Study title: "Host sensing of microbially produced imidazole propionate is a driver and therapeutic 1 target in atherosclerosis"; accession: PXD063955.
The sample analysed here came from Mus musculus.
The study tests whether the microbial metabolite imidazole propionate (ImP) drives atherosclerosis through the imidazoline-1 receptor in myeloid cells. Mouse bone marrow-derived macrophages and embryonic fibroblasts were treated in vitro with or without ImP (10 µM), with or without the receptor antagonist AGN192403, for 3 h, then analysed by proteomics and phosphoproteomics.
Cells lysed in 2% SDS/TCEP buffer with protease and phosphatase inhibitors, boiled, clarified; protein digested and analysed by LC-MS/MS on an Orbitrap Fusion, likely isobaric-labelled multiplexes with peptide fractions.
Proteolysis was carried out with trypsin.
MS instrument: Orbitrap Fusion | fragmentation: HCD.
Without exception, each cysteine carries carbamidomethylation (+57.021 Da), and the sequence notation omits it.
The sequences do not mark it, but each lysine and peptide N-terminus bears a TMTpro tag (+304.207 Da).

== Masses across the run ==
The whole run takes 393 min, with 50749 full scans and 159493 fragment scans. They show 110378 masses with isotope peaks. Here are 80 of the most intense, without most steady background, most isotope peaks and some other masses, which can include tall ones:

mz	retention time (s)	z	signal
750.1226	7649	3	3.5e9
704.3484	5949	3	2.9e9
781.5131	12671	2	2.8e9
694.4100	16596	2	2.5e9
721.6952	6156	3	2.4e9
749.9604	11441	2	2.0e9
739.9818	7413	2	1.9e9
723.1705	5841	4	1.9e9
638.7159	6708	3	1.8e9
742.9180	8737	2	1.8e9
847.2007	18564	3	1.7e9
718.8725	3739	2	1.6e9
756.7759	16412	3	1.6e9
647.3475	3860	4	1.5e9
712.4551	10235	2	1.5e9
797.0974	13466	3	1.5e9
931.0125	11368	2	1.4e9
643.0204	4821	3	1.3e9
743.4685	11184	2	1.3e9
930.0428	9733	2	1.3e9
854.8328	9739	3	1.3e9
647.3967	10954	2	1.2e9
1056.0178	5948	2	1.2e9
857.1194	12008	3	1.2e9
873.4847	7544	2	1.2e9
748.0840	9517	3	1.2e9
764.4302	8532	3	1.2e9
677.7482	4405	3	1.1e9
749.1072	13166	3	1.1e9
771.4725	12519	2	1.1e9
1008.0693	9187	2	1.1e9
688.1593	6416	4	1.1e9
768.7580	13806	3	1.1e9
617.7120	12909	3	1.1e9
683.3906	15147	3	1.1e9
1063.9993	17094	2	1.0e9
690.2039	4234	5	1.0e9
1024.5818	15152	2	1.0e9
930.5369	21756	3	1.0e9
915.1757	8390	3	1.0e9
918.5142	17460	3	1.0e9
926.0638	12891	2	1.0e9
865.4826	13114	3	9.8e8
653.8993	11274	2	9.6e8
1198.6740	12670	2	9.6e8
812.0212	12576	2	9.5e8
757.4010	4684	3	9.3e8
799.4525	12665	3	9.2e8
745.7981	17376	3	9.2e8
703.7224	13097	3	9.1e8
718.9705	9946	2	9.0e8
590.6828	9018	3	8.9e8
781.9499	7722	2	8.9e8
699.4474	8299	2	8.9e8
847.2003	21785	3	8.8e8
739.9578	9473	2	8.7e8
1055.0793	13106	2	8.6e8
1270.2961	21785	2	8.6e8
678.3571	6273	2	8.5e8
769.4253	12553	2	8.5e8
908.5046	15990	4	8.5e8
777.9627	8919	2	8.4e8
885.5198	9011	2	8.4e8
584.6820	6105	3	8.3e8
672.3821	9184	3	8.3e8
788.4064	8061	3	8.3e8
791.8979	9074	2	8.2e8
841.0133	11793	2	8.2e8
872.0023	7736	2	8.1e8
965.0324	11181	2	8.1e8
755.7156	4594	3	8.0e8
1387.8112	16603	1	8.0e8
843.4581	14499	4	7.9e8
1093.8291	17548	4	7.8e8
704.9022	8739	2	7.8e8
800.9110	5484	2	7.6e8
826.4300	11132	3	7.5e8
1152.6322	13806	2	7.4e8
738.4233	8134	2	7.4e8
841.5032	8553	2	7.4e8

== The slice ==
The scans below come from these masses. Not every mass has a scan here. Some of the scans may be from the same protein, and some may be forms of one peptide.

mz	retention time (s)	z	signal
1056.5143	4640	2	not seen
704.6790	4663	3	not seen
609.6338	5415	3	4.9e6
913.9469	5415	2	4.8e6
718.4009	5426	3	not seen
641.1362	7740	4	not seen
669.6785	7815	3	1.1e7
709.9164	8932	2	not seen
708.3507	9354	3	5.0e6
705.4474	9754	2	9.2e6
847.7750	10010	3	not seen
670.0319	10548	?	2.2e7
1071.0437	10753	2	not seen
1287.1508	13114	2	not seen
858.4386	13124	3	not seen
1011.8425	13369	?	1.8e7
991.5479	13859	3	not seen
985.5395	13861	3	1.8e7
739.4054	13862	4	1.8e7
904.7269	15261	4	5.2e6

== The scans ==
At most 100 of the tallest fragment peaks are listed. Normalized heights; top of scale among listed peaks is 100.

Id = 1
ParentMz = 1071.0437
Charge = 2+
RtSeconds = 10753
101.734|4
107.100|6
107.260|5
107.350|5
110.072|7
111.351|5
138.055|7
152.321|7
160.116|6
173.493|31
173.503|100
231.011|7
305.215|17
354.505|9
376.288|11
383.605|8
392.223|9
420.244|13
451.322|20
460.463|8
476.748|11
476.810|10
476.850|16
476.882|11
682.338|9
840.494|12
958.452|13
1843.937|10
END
Best match: DFDFESANAQFNK (confidence 0.90)
From: Protein LSM14 homolog A (Lsm14a, Q8K2F8)
Assignments:
- 451.32: y1
- 840.49: y4
- 420.24: b1
- 682.34: b3
- 958.45: b5
- 305.22: tag ion

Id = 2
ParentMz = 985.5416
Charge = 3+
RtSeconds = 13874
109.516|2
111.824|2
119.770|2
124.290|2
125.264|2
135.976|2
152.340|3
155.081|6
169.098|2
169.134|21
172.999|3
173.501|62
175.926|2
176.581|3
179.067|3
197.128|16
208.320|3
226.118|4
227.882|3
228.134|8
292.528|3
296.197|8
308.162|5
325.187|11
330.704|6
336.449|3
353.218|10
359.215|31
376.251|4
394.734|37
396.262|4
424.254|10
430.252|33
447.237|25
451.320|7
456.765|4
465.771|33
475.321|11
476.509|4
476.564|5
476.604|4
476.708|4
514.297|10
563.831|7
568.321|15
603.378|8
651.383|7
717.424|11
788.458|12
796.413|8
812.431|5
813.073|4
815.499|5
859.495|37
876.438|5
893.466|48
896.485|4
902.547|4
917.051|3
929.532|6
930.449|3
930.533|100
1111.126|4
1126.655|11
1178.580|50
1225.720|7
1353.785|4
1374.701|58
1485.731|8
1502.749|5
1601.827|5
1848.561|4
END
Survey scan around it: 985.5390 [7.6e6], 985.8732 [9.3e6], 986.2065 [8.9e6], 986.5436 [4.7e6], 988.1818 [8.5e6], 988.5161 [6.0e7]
Best match: AVQGGAAAPVVGAVQPVPGMPPMPQAPR (confidence 0.99)
From: U1 small nuclear ribonucleoprotein A (Snrpa, Q62189)
Assignments:
- 568.32: y5
- 796.41: y7
- 893.47: y8
- 447.24: y8++
- 1178.58: y11
- 1374.70: y13
- 1502.75: y14
- 1601.83: y15
- 376.25: b1
- 475.32: b2
- 603.38: b3
- 717.42: b5
- 788.46: b6
- 859.50: b7
- 930.53: b8
- 1126.66: b10
- 1225.72: b11
- 1353.79: b13
- 876.44: y8-NH3
- 1485.73: y14-NH3
- 155.08: int(PG)
- 169.10: int(AP)
- 169.13: int(PV-CO)
- 197.13: int(PV)
- 226.12: int(QP)
- 228.13: int(VQ)
- 296.20: int(PVV)
- 325.19: int(VQP)
- 353.22: int(PVVG)
- 424.25: int(VQPV)

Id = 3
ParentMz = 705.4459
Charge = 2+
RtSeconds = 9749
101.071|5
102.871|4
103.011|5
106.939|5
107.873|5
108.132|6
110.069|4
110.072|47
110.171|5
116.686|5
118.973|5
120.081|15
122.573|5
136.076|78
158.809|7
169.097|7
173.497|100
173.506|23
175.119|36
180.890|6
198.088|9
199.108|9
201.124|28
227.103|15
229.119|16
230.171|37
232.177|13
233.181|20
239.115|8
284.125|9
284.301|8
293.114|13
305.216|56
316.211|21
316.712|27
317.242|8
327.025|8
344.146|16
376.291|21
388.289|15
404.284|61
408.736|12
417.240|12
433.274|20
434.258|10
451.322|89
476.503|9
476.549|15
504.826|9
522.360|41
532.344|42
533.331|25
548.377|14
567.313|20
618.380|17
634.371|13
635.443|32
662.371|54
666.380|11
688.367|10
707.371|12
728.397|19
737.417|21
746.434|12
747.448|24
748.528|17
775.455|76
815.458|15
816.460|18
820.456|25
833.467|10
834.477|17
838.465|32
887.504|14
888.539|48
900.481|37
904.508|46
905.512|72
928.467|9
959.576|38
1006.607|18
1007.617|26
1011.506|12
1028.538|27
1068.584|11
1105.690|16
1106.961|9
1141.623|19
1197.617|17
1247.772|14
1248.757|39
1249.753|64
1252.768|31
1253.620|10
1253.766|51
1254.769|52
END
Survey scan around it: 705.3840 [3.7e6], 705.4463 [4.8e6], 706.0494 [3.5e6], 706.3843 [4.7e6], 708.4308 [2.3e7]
Best match: VEEILAK (confidence 0.75) / VEELLAK (confidence 0.20)
Leucine and isoleucine cannot be told apart here.
From: 182 kDa tankyrase-1-binding protein (Tnks1bp1, P58871) (or a close relative)
Assignments for the first candidate:
- 451.32: y1
- 522.36: y2
- 635.44: y3
- 748.53: y4
- 1006.61: y6
- 404.28: b1
- 533.33: b2
- 662.37: b3
- 775.46: b4
- 888.54: b5
- 959.58: b6
- 376.29: a1
- 634.37: a3
- 305.22: tag ion

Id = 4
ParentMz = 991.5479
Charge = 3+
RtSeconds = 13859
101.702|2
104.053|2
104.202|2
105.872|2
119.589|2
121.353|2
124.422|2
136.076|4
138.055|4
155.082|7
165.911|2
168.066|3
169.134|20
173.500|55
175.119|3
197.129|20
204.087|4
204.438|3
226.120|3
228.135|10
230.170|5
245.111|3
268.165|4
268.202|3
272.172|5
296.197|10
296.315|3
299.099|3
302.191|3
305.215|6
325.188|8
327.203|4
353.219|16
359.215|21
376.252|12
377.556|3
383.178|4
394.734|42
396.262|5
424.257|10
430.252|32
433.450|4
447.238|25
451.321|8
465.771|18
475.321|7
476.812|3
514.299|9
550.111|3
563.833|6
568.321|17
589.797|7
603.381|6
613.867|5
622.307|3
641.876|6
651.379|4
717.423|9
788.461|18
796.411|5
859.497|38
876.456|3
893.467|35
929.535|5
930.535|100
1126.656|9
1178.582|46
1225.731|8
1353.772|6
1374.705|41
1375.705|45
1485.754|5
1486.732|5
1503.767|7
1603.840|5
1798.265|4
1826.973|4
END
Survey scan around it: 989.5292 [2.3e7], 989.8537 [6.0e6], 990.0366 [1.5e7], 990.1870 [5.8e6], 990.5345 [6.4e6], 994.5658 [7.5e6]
Best match: AVQGGAAAPVVGAVQP[Oxidation]VPGMPPMPQAPR isolated at M+2 (confidence 0.90)
From: U1 small nuclear ribonucleoprotein A (Snrpa, Q62189)
Assignments:
- 175.12: y1
- 272.17: y2
- 568.32: y5
- 796.41: y7
- 893.47: y8
- 447.24: y8++
- 1178.58: y11
- 589.80: y11++
- 376.25: b1
- 475.32: b2
- 603.38: b3
- 717.42: b5
- 788.46: b6
- 859.50: b7
- 930.54: b8
- 1126.66: b10
- 1225.73: b11
- 1353.77: b13
- 155.08: int(PG)
- 169.13: int(PV-CO)
- 197.13: int(PV)
- 226.12: int(PQ)
- 228.14: int(VQ)
- 268.17: int(APV)
- 296.20: int(PVV)
- 327.20: int(VVGA)
- 353.22: int(PVVG)
- 383.18: int(PGMP)
- 424.26: int(PVVGA)
- 622.31: int(PPMPQA)
- 104.05: immonium M
- 305.22: tag ion

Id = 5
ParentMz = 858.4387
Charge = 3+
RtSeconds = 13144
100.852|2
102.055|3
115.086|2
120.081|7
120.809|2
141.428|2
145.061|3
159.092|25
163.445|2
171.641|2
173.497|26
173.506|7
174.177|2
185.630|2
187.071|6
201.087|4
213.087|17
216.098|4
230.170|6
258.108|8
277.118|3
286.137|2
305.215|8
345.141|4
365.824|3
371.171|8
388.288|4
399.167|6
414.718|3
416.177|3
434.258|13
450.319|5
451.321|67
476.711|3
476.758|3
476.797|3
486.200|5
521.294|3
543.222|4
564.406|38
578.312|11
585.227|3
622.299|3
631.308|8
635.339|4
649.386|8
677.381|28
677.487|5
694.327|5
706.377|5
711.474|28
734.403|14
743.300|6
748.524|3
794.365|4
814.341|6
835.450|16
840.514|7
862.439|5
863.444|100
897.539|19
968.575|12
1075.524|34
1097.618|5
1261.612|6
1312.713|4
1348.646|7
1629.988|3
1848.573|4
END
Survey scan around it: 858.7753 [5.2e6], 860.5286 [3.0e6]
Best match: ESGVGEPDWSGAEAGEFLK (confidence 0.99)
From: 182 kDa tankyrase-1-binding protein (Tnks1bp1, P58871)
Assignments:
- 451.32: y1
- 564.41: y2
- 711.47: y3
- 840.51: y4
- 897.54: y5
- 968.58: y6
- 1097.62: y7
- 1312.71: y10
- 434.26: b1
- 521.29: b2
- 578.31: b3
- 677.38: b4
- 734.40: b5
- 863.44: b6
- 1075.52: b8
- 1261.61: b9
- 1348.65: b10
- 649.39: a4
- 835.45: a6
- 145.06: int(SG)
- 187.07: int(GE)
- 201.09: int(AE)
- 213.09: int(PD)
- 216.10: int(SGA)
- 258.11: int(GAE)
- 277.12: int(EF)
- 345.14: int(SGAE)
- 399.17: int(PDW)
- 486.20: int(PDWS)
- 543.22: int(PDWSG)
- 102.06: immonium E
- 120.08: immonium F
- 159.09: immonium W
- 305.22: tag ion

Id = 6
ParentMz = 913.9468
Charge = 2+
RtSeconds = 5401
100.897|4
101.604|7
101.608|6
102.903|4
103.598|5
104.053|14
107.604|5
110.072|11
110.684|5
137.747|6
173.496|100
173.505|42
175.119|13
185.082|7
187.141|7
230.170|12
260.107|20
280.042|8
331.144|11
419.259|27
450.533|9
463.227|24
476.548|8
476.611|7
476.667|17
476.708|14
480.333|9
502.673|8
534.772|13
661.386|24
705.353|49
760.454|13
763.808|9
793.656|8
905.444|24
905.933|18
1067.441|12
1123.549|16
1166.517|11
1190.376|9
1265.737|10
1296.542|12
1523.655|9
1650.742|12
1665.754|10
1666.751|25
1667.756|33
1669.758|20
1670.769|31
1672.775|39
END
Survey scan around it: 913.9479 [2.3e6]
Best match: NLEVSCDLESGGSR (confidence 0.90)
From: 182 kDa tankyrase-1-binding protein (Tnks1bp1, P58871)
Assignments:
- 175.12: y1
- 463.23: y5
- 705.35: y7
- 1067.44: y10
- 1166.52: y11
- 419.26: b1
- 661.39: b3
- 760.45: b4
- 905.44: parent-NH3++

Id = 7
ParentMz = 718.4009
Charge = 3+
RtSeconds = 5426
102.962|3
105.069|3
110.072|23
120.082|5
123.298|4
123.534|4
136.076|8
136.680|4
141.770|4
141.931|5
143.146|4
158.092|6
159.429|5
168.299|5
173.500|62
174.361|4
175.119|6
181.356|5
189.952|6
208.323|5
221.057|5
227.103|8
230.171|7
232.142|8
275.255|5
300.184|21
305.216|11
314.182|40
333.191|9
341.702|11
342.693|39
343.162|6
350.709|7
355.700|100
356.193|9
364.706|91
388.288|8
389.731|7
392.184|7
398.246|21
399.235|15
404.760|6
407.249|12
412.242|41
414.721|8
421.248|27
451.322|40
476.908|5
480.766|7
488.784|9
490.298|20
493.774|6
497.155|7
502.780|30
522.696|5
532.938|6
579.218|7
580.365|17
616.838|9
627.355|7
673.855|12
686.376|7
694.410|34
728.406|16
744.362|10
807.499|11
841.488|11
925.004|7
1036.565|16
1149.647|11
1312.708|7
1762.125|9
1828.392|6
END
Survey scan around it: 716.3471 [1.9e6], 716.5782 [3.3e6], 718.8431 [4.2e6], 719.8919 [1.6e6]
Best match: ANHTIYIN[Deamidated]NLNEK (confidence 0.90) / ANHTIYINN[Deamidated]LNEK (confidence 0.05)
These differ only in where the modification sits.
From: U1 small nuclear ribonucleoprotein A (Snrpa, Q62189)
Assignments for the first candidate:
- 451.32: y1
- 580.37: y2
- 694.41: y3
- 807.50: y4
- 1036.57: y6
- 1149.65: y7
- 1312.71: y8
- 490.30: b2
- 627.36: b3
- 314.18: b3++
- 728.41: b4
- 364.71: b4++
- 841.49: b5
- 421.25: b5++
- 502.78: b6++
- 616.84: b8++
- 673.86: b9++
- 355.70: b4-H2O++
- 356.19: b4-NH3++
- 412.24: b5-H2O++
- 493.77: b6-H2O++
- 343.16: int(IN[Deamidated]N)
- 392.18: int(YIN[Deamidated])
- 110.07: immonium H
- 136.08: immonium Y
- 305.22: tag ion

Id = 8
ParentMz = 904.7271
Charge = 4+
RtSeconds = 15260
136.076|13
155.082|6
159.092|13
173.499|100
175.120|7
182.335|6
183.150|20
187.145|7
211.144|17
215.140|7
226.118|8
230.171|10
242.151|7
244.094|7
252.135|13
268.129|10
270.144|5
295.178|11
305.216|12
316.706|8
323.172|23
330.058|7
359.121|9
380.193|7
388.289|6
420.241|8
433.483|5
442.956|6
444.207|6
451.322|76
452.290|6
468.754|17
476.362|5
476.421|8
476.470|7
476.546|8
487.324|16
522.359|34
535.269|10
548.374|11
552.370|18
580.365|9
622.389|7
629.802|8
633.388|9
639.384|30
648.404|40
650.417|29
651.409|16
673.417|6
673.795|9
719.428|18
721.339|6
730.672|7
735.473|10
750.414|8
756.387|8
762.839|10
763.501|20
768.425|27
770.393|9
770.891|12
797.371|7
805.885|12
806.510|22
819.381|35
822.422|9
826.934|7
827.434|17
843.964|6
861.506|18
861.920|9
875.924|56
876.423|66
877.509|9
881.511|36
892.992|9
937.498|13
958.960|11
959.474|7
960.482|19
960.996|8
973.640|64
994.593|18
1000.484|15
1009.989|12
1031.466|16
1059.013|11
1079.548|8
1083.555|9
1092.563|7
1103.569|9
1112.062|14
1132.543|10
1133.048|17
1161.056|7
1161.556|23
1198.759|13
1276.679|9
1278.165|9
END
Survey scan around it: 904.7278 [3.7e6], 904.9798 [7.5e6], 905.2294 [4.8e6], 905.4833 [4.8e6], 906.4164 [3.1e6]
Best match: DDGES[Phospho]QPRSPALLPSTVEGPPGAPLLQAK (confidence 0.55) / DDGESQPRS[Phospho]PALLPSTVEGPPGAPLLQAK (confidence 0.40)
These differ only in where the modification sits.
From: 182 kDa tankyrase-1-binding protein (Tnks1bp1, P58871)
Assignments for the first candidate:
- 451.32: y1
- 522.36: y2
- 650.42: y3
- 763.50: y4
- 973.64: y6
- 487.32: y6++
- 1198.76: y9
- 648.40: y10++
- 420.24: b1
- 535.27: b2
- 721.34: b4
- 762.84: b11++
- 819.38: b12++
- 875.92: b13++
- 1132.54: b18++
- 1161.06: b19++
- 633.39: y3-NH3
- 629.80: b9-H3PO4++
- 770.39: b12-H3PO4++
- 826.93: b13-H3PO4++
- 958.96: b15-H2O++
- 1059.01: b17-H2O++
- 1083.56: b18-H3PO4++
- 1112.06: b19-H3PO4++
- 226.12: int(PGA)
- 252.14: int(GPP)
- 323.17: int(PPGA)
- 452.29: int(PLLQ)
- 305.22: tag ion
- 770.89: b12-H3PO4++ isotope
- 876.42: b13++ isotope
- 1133.05: b18++ isotope

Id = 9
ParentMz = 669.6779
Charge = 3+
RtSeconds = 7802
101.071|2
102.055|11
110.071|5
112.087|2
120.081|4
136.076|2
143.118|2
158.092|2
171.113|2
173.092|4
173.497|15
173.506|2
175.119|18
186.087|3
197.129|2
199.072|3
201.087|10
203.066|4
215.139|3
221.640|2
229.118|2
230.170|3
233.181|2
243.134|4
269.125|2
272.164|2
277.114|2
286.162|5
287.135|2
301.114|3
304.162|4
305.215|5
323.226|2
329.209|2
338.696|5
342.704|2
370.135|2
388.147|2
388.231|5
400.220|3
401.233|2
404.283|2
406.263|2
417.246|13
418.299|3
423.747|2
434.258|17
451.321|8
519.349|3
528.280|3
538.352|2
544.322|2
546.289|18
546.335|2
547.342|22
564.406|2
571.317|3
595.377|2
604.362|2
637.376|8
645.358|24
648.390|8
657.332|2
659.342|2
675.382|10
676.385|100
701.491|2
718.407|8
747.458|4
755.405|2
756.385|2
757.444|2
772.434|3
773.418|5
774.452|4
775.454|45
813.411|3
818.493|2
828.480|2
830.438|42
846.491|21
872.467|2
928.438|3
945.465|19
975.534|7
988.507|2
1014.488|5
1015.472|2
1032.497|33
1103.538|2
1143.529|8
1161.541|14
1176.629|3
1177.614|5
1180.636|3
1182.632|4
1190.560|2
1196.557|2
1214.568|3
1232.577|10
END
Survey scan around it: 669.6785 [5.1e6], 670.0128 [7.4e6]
Best match: ELEVAESDGQVELER (confidence 0.99)
From: Hsp90 co-chaperone Cdc37 (Cdc37, Q61081)
Assignments:
- 175.12: y1
- 304.16: y2
- 417.25: y3
- 546.29: y4
- 645.36: y5
- 773.42: y6
- 830.44: y7
- 945.47: y8
- 1032.50: y9
- 1161.54: y10
- 1232.58: y11
- 434.26: b1
- 547.34: b2
- 676.39: b3
- 775.45: b4
- 846.49: b5
- 975.53: b6
- 158.09: y1-NH3
- 287.14: y2-NH3
- 400.22: y3-NH3
- 528.28: y4-H2O
- 755.41: y6-H2O
- 756.39: y6-NH3
- 813.41: y7-NH3
- 928.44: y8-NH3
- 1014.49: y9-H2O
- 1015.47: y9-NH3
- 1143.53: y10-H2O
- 1214.57: y11-H2O
- 757.44: b4-H2O
- 828.48: b5-H2O
- 406.26: a1
- 519.35: a2
- 648.39: a3
- 747.46: a4
- 818.49: a5
- 143.12: int(VA-CO)
- 171.11: int(VA)
- 173.09: int(AE-CO)
- 186.09: int(GQ)
- 201.09: int(AE)
- 203.07: int(SD)
- 215.14: int(LE-CO)
- 229.12: int(EV)
- 243.13: int(LE)
- 301.11: int(DGQ)
- 388.15: int(SDGQ)
- 101.07: immonium Q
- 102.06: immonium E
- 112.09: immonium R-NH3
- 305.22: tag ion

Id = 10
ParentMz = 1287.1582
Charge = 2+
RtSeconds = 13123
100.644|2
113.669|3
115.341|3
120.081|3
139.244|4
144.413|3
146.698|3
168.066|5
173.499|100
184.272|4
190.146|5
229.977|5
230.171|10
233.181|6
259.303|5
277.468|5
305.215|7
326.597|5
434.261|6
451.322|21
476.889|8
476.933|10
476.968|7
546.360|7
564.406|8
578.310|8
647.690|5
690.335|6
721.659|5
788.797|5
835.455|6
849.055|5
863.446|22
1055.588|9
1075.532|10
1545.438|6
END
Same neutral mass as scan 5, at another charge and at about the same time. Shared peaks include scan 5's b1, b3, b6, b8, y1 and y2.
Best match: ESGVGEPDWSGAEAGEFLK (confidence 0.90)
From: 182 kDa tankyrase-1-binding protein (Tnks1bp1, P58871)
Assignments:
- 451.32: y1
- 564.41: y2
- 434.26: b1
- 578.31: b3
- 863.45: b6
- 1075.53: b8
- 835.46: a6
- 120.08: immonium F
- 305.22: tag ion

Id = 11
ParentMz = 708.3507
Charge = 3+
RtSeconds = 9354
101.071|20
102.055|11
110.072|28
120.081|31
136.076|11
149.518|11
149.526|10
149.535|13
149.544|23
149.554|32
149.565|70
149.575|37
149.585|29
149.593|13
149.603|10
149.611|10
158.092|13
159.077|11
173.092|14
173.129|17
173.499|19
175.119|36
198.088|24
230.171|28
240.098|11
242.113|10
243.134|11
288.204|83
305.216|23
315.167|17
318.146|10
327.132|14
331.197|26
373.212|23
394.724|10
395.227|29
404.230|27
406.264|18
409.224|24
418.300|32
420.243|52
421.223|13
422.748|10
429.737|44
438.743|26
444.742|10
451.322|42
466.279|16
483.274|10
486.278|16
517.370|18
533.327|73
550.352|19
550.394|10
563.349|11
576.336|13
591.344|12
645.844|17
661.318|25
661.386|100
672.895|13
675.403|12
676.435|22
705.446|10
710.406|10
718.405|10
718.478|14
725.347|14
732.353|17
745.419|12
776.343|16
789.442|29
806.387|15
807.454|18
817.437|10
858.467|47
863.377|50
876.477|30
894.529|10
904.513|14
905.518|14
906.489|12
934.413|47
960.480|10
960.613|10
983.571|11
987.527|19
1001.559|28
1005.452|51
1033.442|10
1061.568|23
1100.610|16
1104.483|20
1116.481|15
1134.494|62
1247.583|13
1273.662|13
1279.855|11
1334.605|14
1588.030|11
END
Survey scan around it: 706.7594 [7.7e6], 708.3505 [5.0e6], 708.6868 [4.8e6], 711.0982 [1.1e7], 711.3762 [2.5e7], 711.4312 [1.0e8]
Best match: DLQQSIEAASDEEDLR (confidence 0.99)
From: Protein kinase C and casein kinase II substrate protein 3 (Pacsin3, Q99JB8)
Assignments:
- 175.12: y1
- 288.20: y2
- 661.32: y5
- 776.34: y6
- 863.38: y7
- 934.41: y8
- 1005.45: y9
- 1134.49: y10
- 1247.58: y11
- 1334.61: y12
- 420.24: b1
- 533.33: b2
- 661.39: b3
- 789.44: b4
- 876.48: b5
- 158.09: y1-NH3
- 1116.48: y10-H2O
- 858.47: b5-H2O
- 101.07: immonium Q
- 102.06: immonium E
- 305.22: tag ion

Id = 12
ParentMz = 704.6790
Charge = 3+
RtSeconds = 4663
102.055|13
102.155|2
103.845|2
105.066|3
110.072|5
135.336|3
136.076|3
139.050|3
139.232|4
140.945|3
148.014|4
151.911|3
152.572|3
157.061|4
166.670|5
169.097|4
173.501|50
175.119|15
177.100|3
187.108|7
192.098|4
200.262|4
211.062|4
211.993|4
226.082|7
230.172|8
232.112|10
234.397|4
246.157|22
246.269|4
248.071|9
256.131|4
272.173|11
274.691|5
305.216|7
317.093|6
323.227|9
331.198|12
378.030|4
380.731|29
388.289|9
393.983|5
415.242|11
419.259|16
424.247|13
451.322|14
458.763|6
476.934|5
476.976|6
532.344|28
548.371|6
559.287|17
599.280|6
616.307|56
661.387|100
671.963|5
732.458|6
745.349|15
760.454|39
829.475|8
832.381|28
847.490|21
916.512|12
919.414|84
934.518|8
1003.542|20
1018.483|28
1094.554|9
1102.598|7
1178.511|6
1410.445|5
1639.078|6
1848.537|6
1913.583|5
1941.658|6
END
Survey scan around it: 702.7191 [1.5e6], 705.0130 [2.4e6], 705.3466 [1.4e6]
Best match: NLEVSSCVSSEGPSEAR (confidence 0.99)
From: 182 kDa tankyrase-1-binding protein (Tnks1bp1, P58871)
Assignments:
- 175.12: y1
- 246.16: y2
- 559.29: y5
- 616.31: y6
- 745.35: y7
- 832.38: y8
- 919.41: y9
- 1018.48: y10
- 1178.51: y11
- 419.26: b1
- 532.34: b2
- 661.39: b3
- 760.45: b4
- 847.49: b5
- 934.52: b6
- 1094.55: b7
- 599.28: y6-NH3
- 829.48: b5-H2O
- 916.51: b6-H2O
- 732.46: a4
- 169.10: int(VS-H2O)
- 187.11: int(VS)
- 248.07: int(SC)
- 102.06: immonium E
- 305.22: tag ion

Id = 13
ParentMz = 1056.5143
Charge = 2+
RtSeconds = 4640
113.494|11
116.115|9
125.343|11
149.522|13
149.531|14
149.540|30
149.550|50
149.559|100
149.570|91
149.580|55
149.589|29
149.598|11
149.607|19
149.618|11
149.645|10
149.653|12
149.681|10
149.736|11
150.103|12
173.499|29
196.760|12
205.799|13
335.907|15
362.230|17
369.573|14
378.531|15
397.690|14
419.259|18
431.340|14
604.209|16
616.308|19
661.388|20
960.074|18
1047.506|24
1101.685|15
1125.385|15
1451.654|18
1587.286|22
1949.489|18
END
Same neutral mass as scan 12, in a different charge state and at about the same time. The peaks in common include scan 12's b1, b3 and y6.
Best match: NLEVSSCVSSEGPSEAR (confidence 0.60)
From: 182 kDa tankyrase-1-binding protein (Tnks1bp1, P58871), if the peptide is right
Assignments:
- 616.31: y6
- 1451.65: y14
- 419.26: b1
- 661.39: b3
- 1047.51: parent-H2O++

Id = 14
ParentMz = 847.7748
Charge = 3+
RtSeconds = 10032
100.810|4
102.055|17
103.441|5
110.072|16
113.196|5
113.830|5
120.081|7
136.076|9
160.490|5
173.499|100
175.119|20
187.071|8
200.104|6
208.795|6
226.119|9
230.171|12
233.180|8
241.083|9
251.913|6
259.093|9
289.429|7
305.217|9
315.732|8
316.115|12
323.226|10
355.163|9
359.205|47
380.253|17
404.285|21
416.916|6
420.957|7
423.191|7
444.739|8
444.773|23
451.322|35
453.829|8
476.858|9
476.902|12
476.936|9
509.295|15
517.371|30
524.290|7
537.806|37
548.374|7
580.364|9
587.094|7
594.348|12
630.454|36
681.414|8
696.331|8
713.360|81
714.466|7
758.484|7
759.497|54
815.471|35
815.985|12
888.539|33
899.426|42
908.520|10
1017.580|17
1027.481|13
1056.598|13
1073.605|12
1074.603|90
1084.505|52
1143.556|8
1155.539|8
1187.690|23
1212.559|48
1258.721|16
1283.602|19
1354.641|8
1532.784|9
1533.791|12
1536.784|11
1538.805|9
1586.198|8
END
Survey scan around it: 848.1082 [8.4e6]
Best match: VLLEEEGLAAGAGQGEPQEPSR (confidence 0.99)
From: 182 kDa tankyrase-1-binding protein (Tnks1bp1, P58871)
Assignments:
- 175.12: y1
- 359.21: y3
- 713.36: y6
- 899.43: y8
- 1027.48: y9
- 1084.51: y10
- 1155.54: y11
- 1212.56: y12
- 1283.60: y13
- 1354.64: y14
- 404.29: b1
- 517.37: b2
- 630.45: b3
- 759.50: b4
- 888.54: b5
- 1017.58: b6
- 1074.60: b7
- 1187.69: b8
- 1258.72: b9
- 696.33: y6-NH3
- 1056.60: b7-H2O
- 187.07: int(EG)
- 200.10: int(AAG)
- 226.12: int(PQ)
- 241.08: int(EE-H2O)
- 259.09: int(EE)
- 316.12: int(EEG)
- 355.16: int(EPQ)
- 102.06: immonium E
- 305.22: tag ion

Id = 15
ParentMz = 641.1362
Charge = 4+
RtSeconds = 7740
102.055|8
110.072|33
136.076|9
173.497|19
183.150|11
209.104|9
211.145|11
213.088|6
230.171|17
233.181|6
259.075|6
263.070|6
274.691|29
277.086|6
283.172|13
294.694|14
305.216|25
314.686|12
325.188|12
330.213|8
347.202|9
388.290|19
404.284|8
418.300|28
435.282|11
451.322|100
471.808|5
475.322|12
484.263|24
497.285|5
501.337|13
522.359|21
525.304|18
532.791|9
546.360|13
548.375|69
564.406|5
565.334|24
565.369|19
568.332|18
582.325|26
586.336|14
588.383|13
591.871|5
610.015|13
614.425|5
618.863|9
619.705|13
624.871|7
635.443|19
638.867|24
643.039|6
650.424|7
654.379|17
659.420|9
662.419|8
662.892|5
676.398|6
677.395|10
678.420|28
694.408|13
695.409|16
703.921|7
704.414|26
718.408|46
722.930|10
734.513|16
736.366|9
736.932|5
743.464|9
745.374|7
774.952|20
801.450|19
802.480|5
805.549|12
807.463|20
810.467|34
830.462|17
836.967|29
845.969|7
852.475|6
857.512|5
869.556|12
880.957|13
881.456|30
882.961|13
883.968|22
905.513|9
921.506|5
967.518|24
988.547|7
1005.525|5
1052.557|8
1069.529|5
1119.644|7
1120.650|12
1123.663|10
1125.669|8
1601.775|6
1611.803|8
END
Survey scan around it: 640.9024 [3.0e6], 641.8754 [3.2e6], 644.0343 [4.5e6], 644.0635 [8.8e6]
Best match: KGPEDTAQLAHAVLAK (confidence 0.99)
From: Syntaxin-binding protein 2 (Stxbp2, Q64324)
Assignments:
- 451.32: y1
- 522.36: y2
- 635.44: y3
- 734.51: y4
- 805.55: y5
- 471.81: y6++
- 568.33: b5++
- 618.86: b6++
- 654.38: b7++
- 718.41: b8++
- 774.95: b9++
- 810.47: b10++
- 586.34: b11+++
- 610.02: b12+++
- 643.04: b13+++
- 704.41: b15+++
- 905.51: b12-H2O++
- 102.06: immonium E
- 110.07: immonium H
- 305.22: tag ion
Likely interfering peptide: LM[Oxidation]IEM[Oxidation]DGTENK (3+), giving b2 565.33, y2 565.37, b3 678.42, y3 694.41, b4 807.46, y5 852.48, b6 1069.53

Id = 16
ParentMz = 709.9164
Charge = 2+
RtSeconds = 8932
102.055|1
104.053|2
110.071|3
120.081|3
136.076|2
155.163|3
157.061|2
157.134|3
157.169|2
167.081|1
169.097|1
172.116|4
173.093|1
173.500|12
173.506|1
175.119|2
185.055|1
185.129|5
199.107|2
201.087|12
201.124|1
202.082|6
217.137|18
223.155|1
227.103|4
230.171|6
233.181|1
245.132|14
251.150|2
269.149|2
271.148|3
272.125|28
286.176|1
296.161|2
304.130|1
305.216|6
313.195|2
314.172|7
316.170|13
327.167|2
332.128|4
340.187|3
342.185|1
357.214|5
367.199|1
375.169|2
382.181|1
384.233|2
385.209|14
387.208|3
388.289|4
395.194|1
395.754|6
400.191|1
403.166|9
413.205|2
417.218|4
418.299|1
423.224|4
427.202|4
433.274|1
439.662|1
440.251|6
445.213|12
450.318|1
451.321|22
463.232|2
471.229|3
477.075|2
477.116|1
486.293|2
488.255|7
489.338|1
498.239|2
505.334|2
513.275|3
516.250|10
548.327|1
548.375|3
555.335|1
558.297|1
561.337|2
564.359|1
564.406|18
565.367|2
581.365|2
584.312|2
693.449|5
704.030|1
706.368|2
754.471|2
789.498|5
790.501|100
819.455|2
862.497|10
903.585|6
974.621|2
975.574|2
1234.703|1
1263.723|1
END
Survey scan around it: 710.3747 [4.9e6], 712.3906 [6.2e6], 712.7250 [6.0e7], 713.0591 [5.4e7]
Best match: none found

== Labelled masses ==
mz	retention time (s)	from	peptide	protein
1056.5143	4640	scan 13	NLEVSSCVSSEGPSEAR (uncertain)	Tnks1bp1, if the peptide is right
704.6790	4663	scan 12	NLEVSSCVSSEGPSEAR	Tnks1bp1
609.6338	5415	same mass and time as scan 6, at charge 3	NLEVSCDLESGGSR	Tnks1bp1
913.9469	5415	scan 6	NLEVSCDLESGGSR	Tnks1bp1
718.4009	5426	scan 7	ANHTIYIN[Deamidated]NLNEK (site uncertain)	Snrpa
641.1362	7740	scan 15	KGPEDTAQLAHAVLAK	Stxbp2
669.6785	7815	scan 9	ELEVAESDGQVELER	Cdc37
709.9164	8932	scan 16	no label	-
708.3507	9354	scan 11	DLQQSIEAASDEEDLR	Pacsin3
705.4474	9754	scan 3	VEEILAK (I or L uncertain)	Tnks1bp1 (or a close relative)
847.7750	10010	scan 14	VLLEEEGLAAGAGQGEPQEPSR	Tnks1bp1
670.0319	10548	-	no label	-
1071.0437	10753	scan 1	DFDFESANAQFNK	Lsm14a
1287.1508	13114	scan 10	ESGVGEPDWSGAEAGEFLK	Tnks1bp1
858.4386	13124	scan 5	ESGVGEPDWSGAEAGEFLK	Tnks1bp1
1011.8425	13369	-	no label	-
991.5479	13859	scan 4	AVQGGAAAPVVGAVQP[Oxidation]VPGMPPMPQAPR isolated at M+2	Snrpa
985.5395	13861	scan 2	AVQGGAAAPVVGAVQPVPGMPPMPQAPR	Snrpa
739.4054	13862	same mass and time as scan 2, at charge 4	AVQGGAAAPVVGAVQPVPGMPPMPQAPR	Snrpa
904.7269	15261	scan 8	DDGES[Phospho]QPRSPALLPSTVEGPPGAPLLQAK (site uncertain)	Tnks1bp1

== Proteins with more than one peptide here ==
- Scans 2, 4 and 7: 2 peptides of U1 small nuclear ribonucleoprotein A (Snrpa, Q62189). These scans cover residues 14-26 and 130-157 of its 287 residues.
- Scans 3, 5, 6, 8, 10, 12 and 14: 6 peptides of 182 kDa tankyrase-1-binding protein (Tnks1bp1, P58871). These scans cover residues 161-167, 560-588, 1162-1178, 1245-1263, 1312-1325 and 1470-1491 of its 1720 residues. 1 of the peptides could also come from a close relative. Scan 13 may belong here too.